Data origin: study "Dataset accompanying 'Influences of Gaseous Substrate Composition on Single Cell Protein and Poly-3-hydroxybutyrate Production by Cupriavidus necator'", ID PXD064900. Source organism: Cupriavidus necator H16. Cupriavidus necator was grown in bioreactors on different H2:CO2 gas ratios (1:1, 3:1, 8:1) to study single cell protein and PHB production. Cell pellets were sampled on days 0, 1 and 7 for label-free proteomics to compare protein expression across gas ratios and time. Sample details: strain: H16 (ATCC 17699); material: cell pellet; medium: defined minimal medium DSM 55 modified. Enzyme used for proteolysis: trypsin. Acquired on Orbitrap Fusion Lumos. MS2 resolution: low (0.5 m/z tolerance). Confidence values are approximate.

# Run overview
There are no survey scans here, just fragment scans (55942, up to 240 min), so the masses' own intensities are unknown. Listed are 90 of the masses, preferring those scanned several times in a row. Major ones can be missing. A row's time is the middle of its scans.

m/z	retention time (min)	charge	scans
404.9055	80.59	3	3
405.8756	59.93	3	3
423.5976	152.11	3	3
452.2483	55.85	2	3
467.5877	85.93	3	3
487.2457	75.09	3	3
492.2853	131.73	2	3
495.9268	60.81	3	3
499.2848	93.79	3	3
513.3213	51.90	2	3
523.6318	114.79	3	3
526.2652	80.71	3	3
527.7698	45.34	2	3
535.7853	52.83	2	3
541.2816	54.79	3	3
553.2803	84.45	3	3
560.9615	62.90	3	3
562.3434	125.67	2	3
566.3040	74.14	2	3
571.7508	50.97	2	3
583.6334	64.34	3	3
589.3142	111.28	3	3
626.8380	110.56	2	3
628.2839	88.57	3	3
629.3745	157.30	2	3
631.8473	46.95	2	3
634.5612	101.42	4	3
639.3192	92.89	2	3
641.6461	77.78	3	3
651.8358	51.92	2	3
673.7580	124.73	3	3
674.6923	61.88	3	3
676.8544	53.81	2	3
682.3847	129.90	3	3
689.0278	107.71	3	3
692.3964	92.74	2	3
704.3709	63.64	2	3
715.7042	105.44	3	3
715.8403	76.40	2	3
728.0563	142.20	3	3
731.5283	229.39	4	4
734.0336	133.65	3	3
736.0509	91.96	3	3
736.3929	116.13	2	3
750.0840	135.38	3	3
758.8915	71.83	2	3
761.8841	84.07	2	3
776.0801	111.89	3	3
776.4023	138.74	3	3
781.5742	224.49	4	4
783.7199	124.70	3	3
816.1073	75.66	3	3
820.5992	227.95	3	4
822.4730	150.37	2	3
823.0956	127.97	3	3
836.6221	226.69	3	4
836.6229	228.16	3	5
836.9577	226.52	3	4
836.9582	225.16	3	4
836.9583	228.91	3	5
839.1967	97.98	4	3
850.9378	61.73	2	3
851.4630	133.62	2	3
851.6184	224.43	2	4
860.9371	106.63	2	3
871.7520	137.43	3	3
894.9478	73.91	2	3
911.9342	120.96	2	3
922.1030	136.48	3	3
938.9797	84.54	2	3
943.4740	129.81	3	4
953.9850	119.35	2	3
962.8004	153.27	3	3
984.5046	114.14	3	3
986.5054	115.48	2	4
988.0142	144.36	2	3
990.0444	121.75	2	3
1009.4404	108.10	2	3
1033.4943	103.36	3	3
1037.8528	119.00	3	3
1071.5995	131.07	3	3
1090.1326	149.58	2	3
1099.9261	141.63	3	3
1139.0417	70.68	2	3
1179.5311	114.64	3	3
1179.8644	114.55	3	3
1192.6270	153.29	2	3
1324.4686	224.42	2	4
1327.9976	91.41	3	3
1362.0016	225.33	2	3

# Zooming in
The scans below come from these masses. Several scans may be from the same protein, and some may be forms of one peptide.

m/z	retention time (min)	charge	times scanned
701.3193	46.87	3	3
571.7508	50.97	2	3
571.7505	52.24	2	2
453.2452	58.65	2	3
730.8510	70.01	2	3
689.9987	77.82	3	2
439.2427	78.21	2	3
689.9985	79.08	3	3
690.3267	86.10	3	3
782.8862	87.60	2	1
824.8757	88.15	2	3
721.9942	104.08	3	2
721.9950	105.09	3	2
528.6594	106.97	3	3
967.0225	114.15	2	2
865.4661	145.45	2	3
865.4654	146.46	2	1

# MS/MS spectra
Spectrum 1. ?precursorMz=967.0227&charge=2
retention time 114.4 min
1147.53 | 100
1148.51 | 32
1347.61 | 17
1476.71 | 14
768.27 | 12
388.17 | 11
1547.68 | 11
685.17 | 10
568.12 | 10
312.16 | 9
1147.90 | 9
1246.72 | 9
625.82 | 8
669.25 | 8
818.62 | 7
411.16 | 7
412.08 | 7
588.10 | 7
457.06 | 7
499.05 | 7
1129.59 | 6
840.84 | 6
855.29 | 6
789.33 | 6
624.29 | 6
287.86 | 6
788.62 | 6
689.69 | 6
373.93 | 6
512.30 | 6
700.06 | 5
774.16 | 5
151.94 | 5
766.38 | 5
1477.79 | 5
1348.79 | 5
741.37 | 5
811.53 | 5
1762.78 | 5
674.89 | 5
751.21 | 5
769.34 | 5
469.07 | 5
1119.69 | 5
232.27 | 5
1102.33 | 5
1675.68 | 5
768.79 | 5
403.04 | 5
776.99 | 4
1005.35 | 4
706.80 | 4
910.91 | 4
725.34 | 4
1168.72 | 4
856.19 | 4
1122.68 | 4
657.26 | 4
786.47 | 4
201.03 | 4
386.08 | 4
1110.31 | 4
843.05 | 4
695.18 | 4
Fragment assignments: y10 at 1147.53, y11 +V at 1246.72, y12 +T at 1347.61, y13 +E at 1476.71, y14 +A at 1547.68, y16 +GA at 1675.68, y17 +S at 1762.78, b5 at 386.08, b6 +A at 457.06, b9 +ETV at 786.47, y10-H2O at 1129.59, b7-H2O at 568.12, b8-H2O at 669.25, b9-H2O at 768.27, a10 at 855.29, y12 M+1 at 1348.79, y13 M+1 at 1477.79
Putative IDs:
1. VASGAAETVPYITVTNLAR (probable, 90%)
Source protein: 23S rRNA (guanosine-2'-O-)-methyltransferase RlmB (spoU, Q0K977)

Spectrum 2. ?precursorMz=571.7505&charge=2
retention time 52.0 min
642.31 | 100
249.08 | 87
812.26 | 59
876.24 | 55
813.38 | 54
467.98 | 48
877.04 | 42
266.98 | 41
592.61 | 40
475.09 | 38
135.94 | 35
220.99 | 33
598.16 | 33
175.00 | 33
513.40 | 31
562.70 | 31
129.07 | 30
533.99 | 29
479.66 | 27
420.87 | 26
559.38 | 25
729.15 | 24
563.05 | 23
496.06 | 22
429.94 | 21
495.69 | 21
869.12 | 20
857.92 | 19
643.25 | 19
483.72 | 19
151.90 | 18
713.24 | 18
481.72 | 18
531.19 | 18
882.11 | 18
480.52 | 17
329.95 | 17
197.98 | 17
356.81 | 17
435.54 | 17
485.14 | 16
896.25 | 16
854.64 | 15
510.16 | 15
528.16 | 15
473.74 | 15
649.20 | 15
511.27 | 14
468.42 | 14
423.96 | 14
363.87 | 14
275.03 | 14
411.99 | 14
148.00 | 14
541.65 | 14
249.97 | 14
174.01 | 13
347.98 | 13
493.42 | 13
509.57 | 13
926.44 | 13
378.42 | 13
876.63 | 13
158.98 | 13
Fragment assignments: y1 +R at 175.00, y3 +YM[Oxidation] at 485.14, y4 +L at 598.16, y5 +D at 713.24, y6 +Y at 876.24, b2 +EH at 266.98, b2-H2O at 249.08, b3-H2O at 411.99, p-H2O++ at 562.70, imm. Y at 135.94
Putative IDs:
1. EHYDLYM[Oxidation]R (probable, 95%)
Source protein: Protein GrpE (grpE, Q0KCJ3)

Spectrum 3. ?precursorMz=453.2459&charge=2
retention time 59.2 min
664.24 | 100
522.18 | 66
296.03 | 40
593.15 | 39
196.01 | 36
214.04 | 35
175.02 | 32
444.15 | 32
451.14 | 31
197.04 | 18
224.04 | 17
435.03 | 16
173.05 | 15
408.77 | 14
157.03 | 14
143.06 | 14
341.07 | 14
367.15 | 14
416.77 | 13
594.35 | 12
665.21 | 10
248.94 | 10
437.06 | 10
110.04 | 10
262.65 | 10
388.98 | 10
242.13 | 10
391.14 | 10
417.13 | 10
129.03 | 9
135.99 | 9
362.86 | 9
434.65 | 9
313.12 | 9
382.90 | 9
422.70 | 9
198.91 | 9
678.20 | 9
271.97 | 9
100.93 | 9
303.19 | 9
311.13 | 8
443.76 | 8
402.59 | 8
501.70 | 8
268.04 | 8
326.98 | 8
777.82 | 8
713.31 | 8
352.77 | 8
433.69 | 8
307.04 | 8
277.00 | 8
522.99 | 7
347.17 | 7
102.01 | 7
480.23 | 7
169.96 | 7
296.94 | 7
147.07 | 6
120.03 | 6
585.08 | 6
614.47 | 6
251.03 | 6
Fragment assignments: y1 +R at 175.02, y3 +FE at 451.14, y4 +A at 522.18, y5 +A at 593.15, y6 +A at 664.24, b2 +QL at 242.13, b3 +A at 313.12, y1-H2O at 157.03, b2-H2O at 224.04, b3-NH3 at 296.03, b4-NH3 at 367.15, b6-NH3 at 585.08, b7-H2O at 713.31, a1 at 100.93, a2 at 214.04, p-H2O++ at 444.15, imm. F at 120.03, y4 M+1 at 522.99, y5 M+1 at 594.35, y6 M+1 at 665.21
Putative IDs:
1. QLAAAFER (secure, 99%)
Source protein: Protein GrpE (grpE, Q0KCJ3)

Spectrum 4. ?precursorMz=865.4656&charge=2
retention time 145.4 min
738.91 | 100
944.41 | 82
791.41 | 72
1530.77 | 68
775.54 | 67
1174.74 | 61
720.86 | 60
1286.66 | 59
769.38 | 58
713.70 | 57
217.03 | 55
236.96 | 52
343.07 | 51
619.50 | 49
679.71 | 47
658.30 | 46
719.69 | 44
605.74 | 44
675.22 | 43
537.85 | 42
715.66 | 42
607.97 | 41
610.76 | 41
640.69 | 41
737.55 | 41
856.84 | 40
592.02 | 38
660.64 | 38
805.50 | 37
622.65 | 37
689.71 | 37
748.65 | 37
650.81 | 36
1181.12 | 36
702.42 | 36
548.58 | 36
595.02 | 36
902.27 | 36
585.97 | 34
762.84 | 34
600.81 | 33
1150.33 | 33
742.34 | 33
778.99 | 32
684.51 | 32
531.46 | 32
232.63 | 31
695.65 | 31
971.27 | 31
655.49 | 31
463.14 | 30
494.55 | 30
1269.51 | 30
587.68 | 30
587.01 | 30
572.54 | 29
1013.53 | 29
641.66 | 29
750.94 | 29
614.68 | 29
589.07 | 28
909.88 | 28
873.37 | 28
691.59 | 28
Fragment assignments: y8 at 873.37, y9 +A at 944.41, y12 +NDI at 1286.66, y14 +PF at 1530.77, b7-NH3 at 769.38, p-H2O++ at 856.84
Putative IDs:
1. AQPFNDIAATVVNTLR (probable, 90%)
Source protein: ADP-L-glycero-D-manno-heptose-6-epimerase (hldD, Q0KDH0)

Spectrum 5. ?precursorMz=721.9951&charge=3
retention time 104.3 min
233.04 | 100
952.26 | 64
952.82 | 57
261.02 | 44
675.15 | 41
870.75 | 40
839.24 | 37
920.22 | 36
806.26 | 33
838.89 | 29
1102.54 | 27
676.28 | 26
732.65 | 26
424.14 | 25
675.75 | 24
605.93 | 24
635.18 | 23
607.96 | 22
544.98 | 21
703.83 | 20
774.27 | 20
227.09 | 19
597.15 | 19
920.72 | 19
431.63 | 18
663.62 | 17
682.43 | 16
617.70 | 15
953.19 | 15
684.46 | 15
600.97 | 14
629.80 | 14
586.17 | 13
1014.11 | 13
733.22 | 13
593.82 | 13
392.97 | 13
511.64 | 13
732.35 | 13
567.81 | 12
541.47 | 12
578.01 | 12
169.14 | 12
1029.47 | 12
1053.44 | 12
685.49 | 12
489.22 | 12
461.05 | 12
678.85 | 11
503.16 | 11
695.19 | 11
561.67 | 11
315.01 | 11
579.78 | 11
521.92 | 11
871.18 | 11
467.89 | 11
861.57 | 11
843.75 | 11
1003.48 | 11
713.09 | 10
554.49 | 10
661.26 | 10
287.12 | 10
Fragment assignments: y12++ at 675.15, y13++ +D at 733.22, y14++ +M[Oxidation] at 806.26, y15++ +E at 870.75, y16++ +Y at 952.26, b2 +M[Oxidation]L at 261.02, b3 +Y at 424.14, a2 at 233.04, y13+++ or y8++ at 489.22
Putative IDs:
1. M[Oxidation]LYEM[Oxidation]DGVSEDLAREAFR (secure, 99%)
Source protein: Large ribosomal subunit protein uL16 (rplP, Q0K626)

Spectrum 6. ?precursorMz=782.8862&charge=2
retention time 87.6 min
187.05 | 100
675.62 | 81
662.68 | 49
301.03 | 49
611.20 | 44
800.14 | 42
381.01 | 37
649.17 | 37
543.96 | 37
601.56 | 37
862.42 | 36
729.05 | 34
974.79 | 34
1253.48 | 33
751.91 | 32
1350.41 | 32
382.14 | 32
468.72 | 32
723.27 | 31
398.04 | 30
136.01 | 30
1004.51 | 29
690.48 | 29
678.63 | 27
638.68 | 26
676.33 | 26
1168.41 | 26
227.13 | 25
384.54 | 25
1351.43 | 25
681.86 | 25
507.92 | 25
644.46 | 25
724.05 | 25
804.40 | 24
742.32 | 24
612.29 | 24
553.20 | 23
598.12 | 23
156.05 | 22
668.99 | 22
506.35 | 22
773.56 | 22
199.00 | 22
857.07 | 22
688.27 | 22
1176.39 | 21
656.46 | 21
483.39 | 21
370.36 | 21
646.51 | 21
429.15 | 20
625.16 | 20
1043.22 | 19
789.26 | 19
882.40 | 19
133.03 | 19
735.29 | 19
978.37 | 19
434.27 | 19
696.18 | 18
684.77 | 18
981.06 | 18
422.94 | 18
Fragment assignments: y3 +PGK at 301.03, y4 +Q at 429.15, y7 +AEI at 742.32, y9 +YV at 1004.51, y11++ +EY at 649.17, b4 at 398.04, b4-NH3 at 381.01, b5-NH3 at 543.96, a6 at 696.18, imm. Y at 136.01
Putative IDs:
1. GNPEYYVAEIQPGK (secure, 99%)
Source protein: Large ribosomal subunit protein uL16 (rplP, Q0K626)

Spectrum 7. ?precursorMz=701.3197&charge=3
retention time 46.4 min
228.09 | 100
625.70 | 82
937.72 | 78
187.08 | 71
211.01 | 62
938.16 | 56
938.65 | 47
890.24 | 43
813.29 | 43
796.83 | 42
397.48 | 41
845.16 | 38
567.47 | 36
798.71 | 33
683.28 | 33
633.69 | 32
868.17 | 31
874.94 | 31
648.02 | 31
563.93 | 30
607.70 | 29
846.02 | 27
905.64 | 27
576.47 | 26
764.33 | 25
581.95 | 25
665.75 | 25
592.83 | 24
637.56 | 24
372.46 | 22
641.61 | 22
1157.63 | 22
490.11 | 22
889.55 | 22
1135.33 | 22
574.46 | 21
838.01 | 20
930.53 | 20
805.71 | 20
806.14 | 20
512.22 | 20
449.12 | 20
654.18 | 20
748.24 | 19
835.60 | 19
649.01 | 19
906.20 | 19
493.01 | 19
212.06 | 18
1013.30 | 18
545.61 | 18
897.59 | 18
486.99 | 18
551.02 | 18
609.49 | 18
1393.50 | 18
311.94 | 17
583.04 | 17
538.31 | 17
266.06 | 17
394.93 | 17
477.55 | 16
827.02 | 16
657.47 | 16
Fragment assignments: y2 +PA at 187.08, y12 at 1393.50, y14++ +SE at 805.71, y16++ +PA at 889.55, y17++ +P at 937.72, y17+++ at 625.70, b2 +VQ at 228.09, b9++ at 477.55, b10++ +H at 545.61, b11++ +G at 574.46, b12++ +M[Oxidation] at 648.02
Putative IDs:
1. VQPPASEPM[Oxidation]HGM[Oxidation]NIHQEPA (secure, 99%)
Source protein: Hydrogenase maturation factor HypC (hypC, P31900)

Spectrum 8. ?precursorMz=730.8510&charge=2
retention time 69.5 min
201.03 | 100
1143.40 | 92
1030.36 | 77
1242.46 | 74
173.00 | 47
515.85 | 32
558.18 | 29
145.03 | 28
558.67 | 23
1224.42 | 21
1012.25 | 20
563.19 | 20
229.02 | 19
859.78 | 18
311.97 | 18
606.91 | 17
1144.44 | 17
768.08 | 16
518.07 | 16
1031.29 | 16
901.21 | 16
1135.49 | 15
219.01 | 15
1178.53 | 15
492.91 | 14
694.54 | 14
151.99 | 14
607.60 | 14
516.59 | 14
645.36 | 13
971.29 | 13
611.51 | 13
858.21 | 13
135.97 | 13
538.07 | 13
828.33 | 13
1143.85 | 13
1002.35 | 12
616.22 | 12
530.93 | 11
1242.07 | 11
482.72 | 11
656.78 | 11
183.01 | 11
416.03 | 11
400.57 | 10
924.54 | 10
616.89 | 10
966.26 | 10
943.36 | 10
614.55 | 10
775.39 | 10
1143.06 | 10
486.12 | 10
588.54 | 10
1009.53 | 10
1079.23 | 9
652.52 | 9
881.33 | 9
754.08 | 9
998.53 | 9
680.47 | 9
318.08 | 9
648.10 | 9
Fragment assignments: y2 +EA at 219.01, y3 +V at 318.08, y12++ at 680.47, b2 +TA at 173.00, b8 at 901.21, b9 +E at 1030.36, b9++ at 515.85, b10 +I at 1143.40, b11 +V at 1242.46, y2-H2O at 201.03, b9-H2O at 1012.25, b11-H2O at 1224.42, a2 at 145.03, a9 at 1002.35, b9 M+1 at 1031.29
Putative IDs:
1. TAEITHTM[Oxidation]EIVEA (secure, 99%)
Source protein: OsmC family protein (H16_A0481, Q0KEE0)

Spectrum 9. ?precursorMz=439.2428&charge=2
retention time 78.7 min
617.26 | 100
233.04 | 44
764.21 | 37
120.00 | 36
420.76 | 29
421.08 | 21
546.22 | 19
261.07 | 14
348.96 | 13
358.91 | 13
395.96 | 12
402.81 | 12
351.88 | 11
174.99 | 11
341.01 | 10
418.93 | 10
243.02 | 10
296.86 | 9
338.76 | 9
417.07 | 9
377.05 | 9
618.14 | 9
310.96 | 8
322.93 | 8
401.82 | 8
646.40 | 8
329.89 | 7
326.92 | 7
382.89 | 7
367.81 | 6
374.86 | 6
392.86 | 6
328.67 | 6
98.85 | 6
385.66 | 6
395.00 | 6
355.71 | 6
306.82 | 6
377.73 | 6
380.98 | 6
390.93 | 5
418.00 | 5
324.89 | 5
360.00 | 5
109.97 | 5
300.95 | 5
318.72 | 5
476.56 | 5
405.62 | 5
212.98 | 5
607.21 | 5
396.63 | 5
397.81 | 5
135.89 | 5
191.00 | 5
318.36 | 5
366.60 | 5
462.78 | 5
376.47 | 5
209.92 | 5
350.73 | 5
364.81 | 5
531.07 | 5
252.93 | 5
Fragment assignments: y1 +R at 174.99, y3 +LE at 417.07, y4 +E at 546.22, y5 +A at 617.26, y6 +F at 764.21, b2 +LF at 261.07, b2-H2O at 243.02, a2 at 233.04, imm. F at 120.00, y5 M+1 at 618.14
Putative IDs:
1. LFAELER (probable, 95%)
Source protein: Hydrogenase maturation factor HypC (hypC, P31900)

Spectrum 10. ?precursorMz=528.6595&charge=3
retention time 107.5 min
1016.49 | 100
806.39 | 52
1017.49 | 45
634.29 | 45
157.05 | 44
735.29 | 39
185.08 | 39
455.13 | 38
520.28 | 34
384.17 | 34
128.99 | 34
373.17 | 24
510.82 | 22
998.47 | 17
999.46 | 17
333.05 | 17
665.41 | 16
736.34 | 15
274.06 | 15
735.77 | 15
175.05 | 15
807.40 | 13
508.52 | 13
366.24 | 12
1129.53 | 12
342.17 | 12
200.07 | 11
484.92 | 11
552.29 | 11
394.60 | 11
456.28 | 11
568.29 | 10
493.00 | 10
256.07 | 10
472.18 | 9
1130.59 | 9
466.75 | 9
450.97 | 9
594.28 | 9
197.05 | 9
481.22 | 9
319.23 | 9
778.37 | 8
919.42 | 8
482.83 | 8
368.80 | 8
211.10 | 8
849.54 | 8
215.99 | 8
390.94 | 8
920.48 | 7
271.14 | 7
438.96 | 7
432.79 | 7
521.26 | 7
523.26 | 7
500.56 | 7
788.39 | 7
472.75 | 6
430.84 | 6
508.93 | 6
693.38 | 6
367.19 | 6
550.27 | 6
Fragment assignments: y1 +R at 175.05, y2 +V at 274.06, y3 +V at 373.17, y4 +F at 520.28, y5 +N at 634.29, y6 +T at 735.29, y7 +A at 806.39, y8 +I at 919.42, y9 +P at 1016.49, y9++ at 508.93, y10 +L at 1129.53, y14++ at 735.77, b2 +LA at 185.08, b3 +A at 256.07, b5 +AK at 455.13, b6 +L at 568.29, b7 +P at 665.41, b7++ at 333.05, b8 +I at 778.37, b9 +A at 849.54, y7-H2O at 788.39, y9-H2O at 998.47, b6-H2O at 550.27, b10-H2O++ at 466.75, a2 or y1-H2O at 157.05, b5 M+1 at 456.28, y4 M+1 at 521.26, y7 M+1 at 807.40, y9 M+1 at 1017.49, y10 M+1 at 1130.59
Putative IDs:
1. LAAAKLPIATNFVVR (secure, 99%)
Source protein: Large ribosomal subunit protein uL16 (rplP, Q0K626)

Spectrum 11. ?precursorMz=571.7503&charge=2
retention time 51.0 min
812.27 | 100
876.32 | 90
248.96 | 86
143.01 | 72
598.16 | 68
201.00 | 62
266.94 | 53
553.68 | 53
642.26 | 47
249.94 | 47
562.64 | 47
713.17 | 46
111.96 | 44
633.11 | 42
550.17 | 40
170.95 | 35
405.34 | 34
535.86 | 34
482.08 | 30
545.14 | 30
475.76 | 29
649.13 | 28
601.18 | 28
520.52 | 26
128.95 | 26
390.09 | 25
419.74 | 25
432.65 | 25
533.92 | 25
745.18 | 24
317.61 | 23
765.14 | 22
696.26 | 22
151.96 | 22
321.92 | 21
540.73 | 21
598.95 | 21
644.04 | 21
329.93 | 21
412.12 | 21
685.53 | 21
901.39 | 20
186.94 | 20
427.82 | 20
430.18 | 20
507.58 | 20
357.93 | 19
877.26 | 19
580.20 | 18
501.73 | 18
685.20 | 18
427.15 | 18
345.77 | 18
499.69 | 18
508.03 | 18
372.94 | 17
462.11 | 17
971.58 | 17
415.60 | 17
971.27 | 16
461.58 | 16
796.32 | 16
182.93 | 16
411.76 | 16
Same precursor as scan 2. Shared peaks include that scan's b2, y4, y5 and y6.
Fragment assignments: y2 +M[Oxidation]R at 321.92, y4 +LY at 598.16, y5 +D at 713.17, y6 +Y at 876.32, b2 +EH at 266.94, b4 +YD at 545.14, b2-H2O at 248.96, b3-H2O at 412.12, p-H2O++ at 562.64, y6 M+1 at 877.26
Putative IDs:
1. EHYDLYM[Oxidation]R (secure, 99%)
Source protein: Protein GrpE (grpE, Q0KCJ3)

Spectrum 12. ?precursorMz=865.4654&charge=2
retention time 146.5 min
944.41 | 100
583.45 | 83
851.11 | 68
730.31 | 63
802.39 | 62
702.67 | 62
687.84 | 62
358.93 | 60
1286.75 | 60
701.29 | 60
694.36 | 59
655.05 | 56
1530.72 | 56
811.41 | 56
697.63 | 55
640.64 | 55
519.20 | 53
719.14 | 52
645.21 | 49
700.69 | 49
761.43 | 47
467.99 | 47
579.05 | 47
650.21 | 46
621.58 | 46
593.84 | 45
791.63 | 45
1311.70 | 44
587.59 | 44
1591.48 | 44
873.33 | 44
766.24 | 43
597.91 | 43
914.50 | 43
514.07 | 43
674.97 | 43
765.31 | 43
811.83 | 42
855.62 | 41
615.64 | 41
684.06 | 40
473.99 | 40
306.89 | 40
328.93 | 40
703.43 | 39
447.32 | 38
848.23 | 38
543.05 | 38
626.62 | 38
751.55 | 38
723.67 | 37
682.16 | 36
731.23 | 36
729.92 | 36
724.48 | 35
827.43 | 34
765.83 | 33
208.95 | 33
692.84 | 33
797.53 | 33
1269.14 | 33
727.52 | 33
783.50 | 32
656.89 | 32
The same precursor as scan 4. Recurring here: that scan's y8, y9, y12 and y14.
Fragment assignments: y6 at 701.29, y7 +T at 802.39, y8 +A at 873.33, y9 +A at 944.41, y12 +NDI at 1286.75, y14 +PF at 1530.72, y14++ at 765.83
Putative IDs:
1. AQPFNDIAATVVNTLR (probable, 90%)
Source protein: ADP-L-glycero-D-manno-heptose-6-epimerase (hldD, Q0KDH0)

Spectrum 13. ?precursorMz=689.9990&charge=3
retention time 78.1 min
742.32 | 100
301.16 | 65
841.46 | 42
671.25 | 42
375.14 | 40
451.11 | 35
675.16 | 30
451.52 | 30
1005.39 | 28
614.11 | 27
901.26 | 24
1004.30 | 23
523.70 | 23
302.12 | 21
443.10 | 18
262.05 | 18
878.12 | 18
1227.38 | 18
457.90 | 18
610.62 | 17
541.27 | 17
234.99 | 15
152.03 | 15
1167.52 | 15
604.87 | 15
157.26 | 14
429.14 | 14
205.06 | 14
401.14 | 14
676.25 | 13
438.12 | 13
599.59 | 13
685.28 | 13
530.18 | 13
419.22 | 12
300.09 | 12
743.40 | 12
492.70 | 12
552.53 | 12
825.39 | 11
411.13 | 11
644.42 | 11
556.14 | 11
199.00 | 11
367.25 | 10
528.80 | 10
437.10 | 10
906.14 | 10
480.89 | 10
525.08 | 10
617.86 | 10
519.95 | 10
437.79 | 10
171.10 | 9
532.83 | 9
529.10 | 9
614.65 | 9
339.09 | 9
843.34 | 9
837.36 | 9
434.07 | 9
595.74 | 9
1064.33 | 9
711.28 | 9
Compared with scan 6, the neutral mass is about 503.22 Da heavier. Recurring here: scan 6's y3, y4, y7 and y9. Shifted by that mass: that scan's b4 to 901.26 (b9 here).
Fragment assignments: y3 +PGK at 301.16, y4 +Q at 429.14, y6 +EI at 671.25, y7 +A at 742.32, y8 +V at 841.46, y9 +Y at 1004.30, y10 +Y at 1167.52, b2 +M[Oxidation]G at 205.06, b7 at 675.16, b9 +PE at 901.26, b9++ at 451.11, b10 +Y at 1064.33, b10++ at 532.83, b11 +Y at 1227.38, b11++ at 614.11, y4-H2O at 411.13, b10-H2O++ at 523.70, b7 M+1 at 676.25, y7 M+1 at 743.40
Putative IDs:
1. M[Oxidation]GNGKGNPEYYVAEIQPGK (secure, 99%)
Source protein: Large ribosomal subunit protein uL16 (rplP, Q0K626)

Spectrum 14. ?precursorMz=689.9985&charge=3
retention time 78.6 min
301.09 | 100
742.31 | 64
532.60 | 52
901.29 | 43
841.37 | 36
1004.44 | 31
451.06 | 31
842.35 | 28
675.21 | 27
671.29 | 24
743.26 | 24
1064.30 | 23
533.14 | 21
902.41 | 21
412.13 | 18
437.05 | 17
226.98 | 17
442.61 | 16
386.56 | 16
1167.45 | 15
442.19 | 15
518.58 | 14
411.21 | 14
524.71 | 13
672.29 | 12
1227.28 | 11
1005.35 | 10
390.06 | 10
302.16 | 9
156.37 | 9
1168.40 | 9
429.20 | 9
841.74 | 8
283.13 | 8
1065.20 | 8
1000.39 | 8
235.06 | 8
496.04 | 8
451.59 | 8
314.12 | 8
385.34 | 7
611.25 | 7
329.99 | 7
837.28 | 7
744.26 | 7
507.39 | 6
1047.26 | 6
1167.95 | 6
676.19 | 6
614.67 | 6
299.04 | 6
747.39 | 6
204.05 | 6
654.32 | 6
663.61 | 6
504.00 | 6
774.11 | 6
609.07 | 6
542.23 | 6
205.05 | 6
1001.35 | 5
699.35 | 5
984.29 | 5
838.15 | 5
Same precursor as scan 13. The peaks in common include that scan's b11, y3, y4, y6, y7, y8, y9 and y10.
Fragment assignments: y2 +GK at 204.05, y3 +P at 301.09, y4 +Q at 429.20, y5 +I at 542.23, y6 +E at 671.29, y7 +A at 742.31, y8 +V at 841.37, y9 +Y at 1004.44, y10 +Y at 1167.45, b5 at 504.00, b7 +GN at 675.21, b8++ +P at 386.56, b9 +E at 901.29, b9++ at 451.06, b10 +Y at 1064.30, b10++ at 532.60, b11 +Y at 1227.28, b11++ at 614.67, b12++ +V at 663.61, b13++ +A at 699.35, y3-H2O at 283.13, y4-H2O at 411.21, y4-NH3 at 412.13, y6-NH3 at 654.32, b9-H2O++ at 442.19, y6 M+1 at 672.29, b7 M+1 at 676.19, y7 M+1 at 743.26, b9 M+1 at 902.41, y9 M+1 at 1005.35, b10 M+1 at 1065.20
Putative IDs:
1. M[Oxidation]GNGKGNPEYYVAEIQPGK (secure, 99%)
Source protein: Large ribosomal subunit protein uL16 (rplP, Q0K626)

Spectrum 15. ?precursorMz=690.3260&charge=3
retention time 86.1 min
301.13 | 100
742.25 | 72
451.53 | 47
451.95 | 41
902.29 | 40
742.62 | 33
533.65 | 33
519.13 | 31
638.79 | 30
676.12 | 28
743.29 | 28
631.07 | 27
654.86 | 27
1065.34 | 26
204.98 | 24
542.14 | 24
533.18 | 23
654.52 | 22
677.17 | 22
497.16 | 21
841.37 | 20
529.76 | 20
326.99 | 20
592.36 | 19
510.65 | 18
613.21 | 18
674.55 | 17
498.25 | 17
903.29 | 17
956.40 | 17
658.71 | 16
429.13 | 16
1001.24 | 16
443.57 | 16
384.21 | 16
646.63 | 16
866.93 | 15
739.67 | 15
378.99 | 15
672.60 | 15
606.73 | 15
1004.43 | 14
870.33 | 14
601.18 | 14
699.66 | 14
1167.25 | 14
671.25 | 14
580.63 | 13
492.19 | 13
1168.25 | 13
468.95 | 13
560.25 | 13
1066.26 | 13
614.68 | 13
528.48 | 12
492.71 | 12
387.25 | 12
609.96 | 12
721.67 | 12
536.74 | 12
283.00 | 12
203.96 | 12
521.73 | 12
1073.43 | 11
Against scan 13, the neutral mass is about 0.98 Da heavier. Recurring here: that scan's b2, b9++, y3, y4, y6, y7, y8 and y9.
Fragment assignments: y2 +GK at 203.96, y3 +P at 301.13, y4 +Q at 429.13, y5 +I at 542.14, y6 +E at 671.25, y7 +A at 742.25, y8 +V at 841.37, y9 +Y at 1004.43, b2 +M[Oxidation]G at 204.98, b7 at 676.12, b8++ +P at 387.25, b9 +E at 902.29, b9++ at 451.53, b10 +Y at 1065.34, b10++ at 533.65, b11++ +Y at 614.68, b13++ +VA at 699.66, b9 M+1 at 903.29, b10 M+1 at 1066.26
Putative IDs:
1. M[Oxidation]GN[Deamidated]GKGNPEYYVAEIQPGK (favoured, 80%)
2. M[Oxidation]GNGKGN[Deamidated]PEYYVAEIQPGK (outside chance, 15%)
The peaks do not settle the modification site.
Source protein: Large ribosomal subunit protein uL16 (rplP, Q0K626)

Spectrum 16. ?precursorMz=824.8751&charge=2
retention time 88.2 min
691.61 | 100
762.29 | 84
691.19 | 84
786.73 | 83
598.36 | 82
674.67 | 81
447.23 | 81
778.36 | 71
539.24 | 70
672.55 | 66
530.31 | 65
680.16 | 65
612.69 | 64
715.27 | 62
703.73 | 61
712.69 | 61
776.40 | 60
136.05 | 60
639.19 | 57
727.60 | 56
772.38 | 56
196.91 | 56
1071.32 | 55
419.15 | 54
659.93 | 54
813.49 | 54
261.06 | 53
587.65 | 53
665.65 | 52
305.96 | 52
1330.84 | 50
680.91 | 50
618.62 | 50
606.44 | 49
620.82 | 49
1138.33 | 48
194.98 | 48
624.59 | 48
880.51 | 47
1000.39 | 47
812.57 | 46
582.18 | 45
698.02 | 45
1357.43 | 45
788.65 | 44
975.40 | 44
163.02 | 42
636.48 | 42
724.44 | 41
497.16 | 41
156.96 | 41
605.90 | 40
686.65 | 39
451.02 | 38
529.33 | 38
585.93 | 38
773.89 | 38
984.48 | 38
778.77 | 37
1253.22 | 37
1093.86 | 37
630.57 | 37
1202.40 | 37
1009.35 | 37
Fragment assignments: y6 at 691.19, y7 +A at 762.29, y11 at 1202.40, b2 +LF at 261.06, b4 +GE at 447.23, b7 +YGG at 724.44, imm. Y at 136.05
Putative IDs:
1. LFGEYGGYAPGM[Oxidation]QSR (probable, 90%)
Source protein: ADP-L-glycero-D-manno-heptose-6-epimerase (hldD, Q0KDH0)

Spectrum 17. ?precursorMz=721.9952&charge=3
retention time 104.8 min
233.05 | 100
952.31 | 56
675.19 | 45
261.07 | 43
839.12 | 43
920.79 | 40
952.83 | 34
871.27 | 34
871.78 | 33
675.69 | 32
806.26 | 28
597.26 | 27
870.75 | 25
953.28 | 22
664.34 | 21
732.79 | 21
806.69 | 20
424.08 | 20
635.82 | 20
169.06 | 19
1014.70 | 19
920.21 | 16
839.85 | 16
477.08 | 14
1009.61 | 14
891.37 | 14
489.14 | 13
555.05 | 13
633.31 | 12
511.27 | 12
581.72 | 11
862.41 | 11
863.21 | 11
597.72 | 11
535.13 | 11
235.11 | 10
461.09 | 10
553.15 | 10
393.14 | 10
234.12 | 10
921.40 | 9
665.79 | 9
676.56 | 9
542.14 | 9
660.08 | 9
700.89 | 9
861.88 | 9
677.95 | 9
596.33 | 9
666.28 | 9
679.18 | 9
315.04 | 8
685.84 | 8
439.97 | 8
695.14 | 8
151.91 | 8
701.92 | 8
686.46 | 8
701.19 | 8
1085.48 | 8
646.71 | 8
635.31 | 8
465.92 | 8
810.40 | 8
Same precursor as scan 5. Shared peaks include scan 5's b2, b3, y12++, y13++, y14++ and y16++.
Fragment assignments: y3 +AFR at 393.14, y7 at 862.41, y10++ +SED at 597.26, y11++ +V at 646.71, y12++ +G at 675.19, y13++ +D at 732.79, y14++ +M[Oxidation] at 806.26, y15++ +E at 871.27, y16++ +Y at 952.31, y16+++ at 635.31, b2 +M[Oxidation]L at 261.07, b3 +Y at 424.08, b4 +E at 553.15, b4-H2O at 535.13, a2 at 233.05, y13+++ or y8++ at 489.14
Putative IDs:
1. M[Oxidation]LYEM[Oxidation]DGVSEDLAREAFR (secure, 99%)
Source protein: Large ribosomal subunit protein uL16 (rplP, Q0K626)

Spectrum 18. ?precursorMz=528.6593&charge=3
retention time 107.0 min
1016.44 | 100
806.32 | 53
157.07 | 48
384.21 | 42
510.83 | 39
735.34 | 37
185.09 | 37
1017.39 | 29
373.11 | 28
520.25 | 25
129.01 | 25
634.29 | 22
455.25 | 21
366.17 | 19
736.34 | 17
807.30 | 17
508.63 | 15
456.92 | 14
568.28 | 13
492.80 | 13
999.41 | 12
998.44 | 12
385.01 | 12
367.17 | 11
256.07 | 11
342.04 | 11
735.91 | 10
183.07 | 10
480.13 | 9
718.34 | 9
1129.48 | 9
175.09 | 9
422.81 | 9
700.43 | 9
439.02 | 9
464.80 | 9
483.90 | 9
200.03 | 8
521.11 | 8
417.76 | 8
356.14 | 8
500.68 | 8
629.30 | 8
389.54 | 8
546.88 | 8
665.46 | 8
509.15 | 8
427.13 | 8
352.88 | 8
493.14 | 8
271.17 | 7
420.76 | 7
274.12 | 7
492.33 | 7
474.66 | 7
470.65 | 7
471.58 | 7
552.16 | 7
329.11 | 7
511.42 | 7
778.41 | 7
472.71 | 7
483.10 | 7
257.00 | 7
The same precursor as scan 10. The peaks in common include scan 10's y4, y5, y6, y7, y9, y9++, y10 and y14++.
Fragment assignments: y1 +R at 175.09, y2 +V at 274.12, y3 +V at 373.11, y4 +F at 520.25, y5 +N at 634.29, y6 +T at 735.34, y7 +A at 806.32, y9 +PI at 1016.44, y9++ at 508.63, y10 +L at 1129.48, y11++ +K at 629.30, y13++ +AA at 700.43, y14++ +A at 735.91, b2 +LA at 185.09, b3 +A at 256.07, b5 +AK at 455.25, b6 +L at 568.28, b8 +PI at 778.41, b8++ at 389.54, y3-NH3 at 356.14, y6-NH3 at 718.34, a2 or y1-H2O at 157.07, y4 M+1 at 521.11, y7 M+1 at 807.30, y9 M+1 at 1017.39
Putative IDs:
1. LAAAKLPIATNFVVR (secure, 99%)
Source protein: Large ribosomal subunit protein uL16 (rplP, Q0K626)

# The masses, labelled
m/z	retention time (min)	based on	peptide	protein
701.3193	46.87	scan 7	VQPPASEPM[Oxidation]HGM[Oxidation]NIHQEPA	hypC
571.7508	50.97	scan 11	EHYDLYM[Oxidation]R	grpE
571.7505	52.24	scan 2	EHYDLYM[Oxidation]R	grpE
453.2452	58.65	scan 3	QLAAAFER	grpE
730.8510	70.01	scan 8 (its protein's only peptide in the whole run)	TAEITHTM[Oxidation]EIVEA	OsmC family protein (Q0KEE0) (rests on one peptide)
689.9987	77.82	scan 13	M[Oxidation]GNGKGNPEYYVAEIQPGK	rplP
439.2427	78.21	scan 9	LFAELER	hypC
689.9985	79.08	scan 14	M[Oxidation]GNGKGNPEYYVAEIQPGK	rplP
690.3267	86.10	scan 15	M[Oxidation]GN[Deamidated]GKGNPEYYVAEIQPGK (site uncertain)	rplP
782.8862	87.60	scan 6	GNPEYYVAEIQPGK	rplP
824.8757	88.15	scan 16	LFGEYGGYAPGM[Oxidation]QSR	hldD
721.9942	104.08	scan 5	M[Oxidation]LYEM[Oxidation]DGVSEDLAREAFR	rplP
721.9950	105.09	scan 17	M[Oxidation]LYEM[Oxidation]DGVSEDLAREAFR	rplP
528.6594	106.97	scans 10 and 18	LAAAKLPIATNFVVR	rplP
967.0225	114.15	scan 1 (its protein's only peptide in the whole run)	VASGAAETVPYITVTNLAR	spoU (rests on one peptide)
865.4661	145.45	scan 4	AQPFNDIAATVVNTLR	hldD
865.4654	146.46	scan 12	AQPFNDIAATVVNTLR	hldD

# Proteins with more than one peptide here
- Scans 2, 3 and 11: 2 peptides of Protein GrpE (grpE, Q0KCJ3). These scans cover residues 51-58 and 120-127 of its 186 residues.
- Scans 4, 12 and 16: 2 peptides of ADP-L-glycero-D-manno-heptose-6-epimerase (hldD, Q0KDH0). These scans cover residues 199-213 and 245-260 of its 331 residues.
- Scans 5, 6, 10, 13, 14, 15, 17 and 18: 4 peptides of Large ribosomal subunit protein uL16 (rplP, Q0K626). These scans cover residues 83-134 of its 138 residues.
- Scans 7 and 9: 2 peptides of Hydrogenase maturation factor HypC (hypC, P31900). These scans cover residues 65-90 of its 90 residues.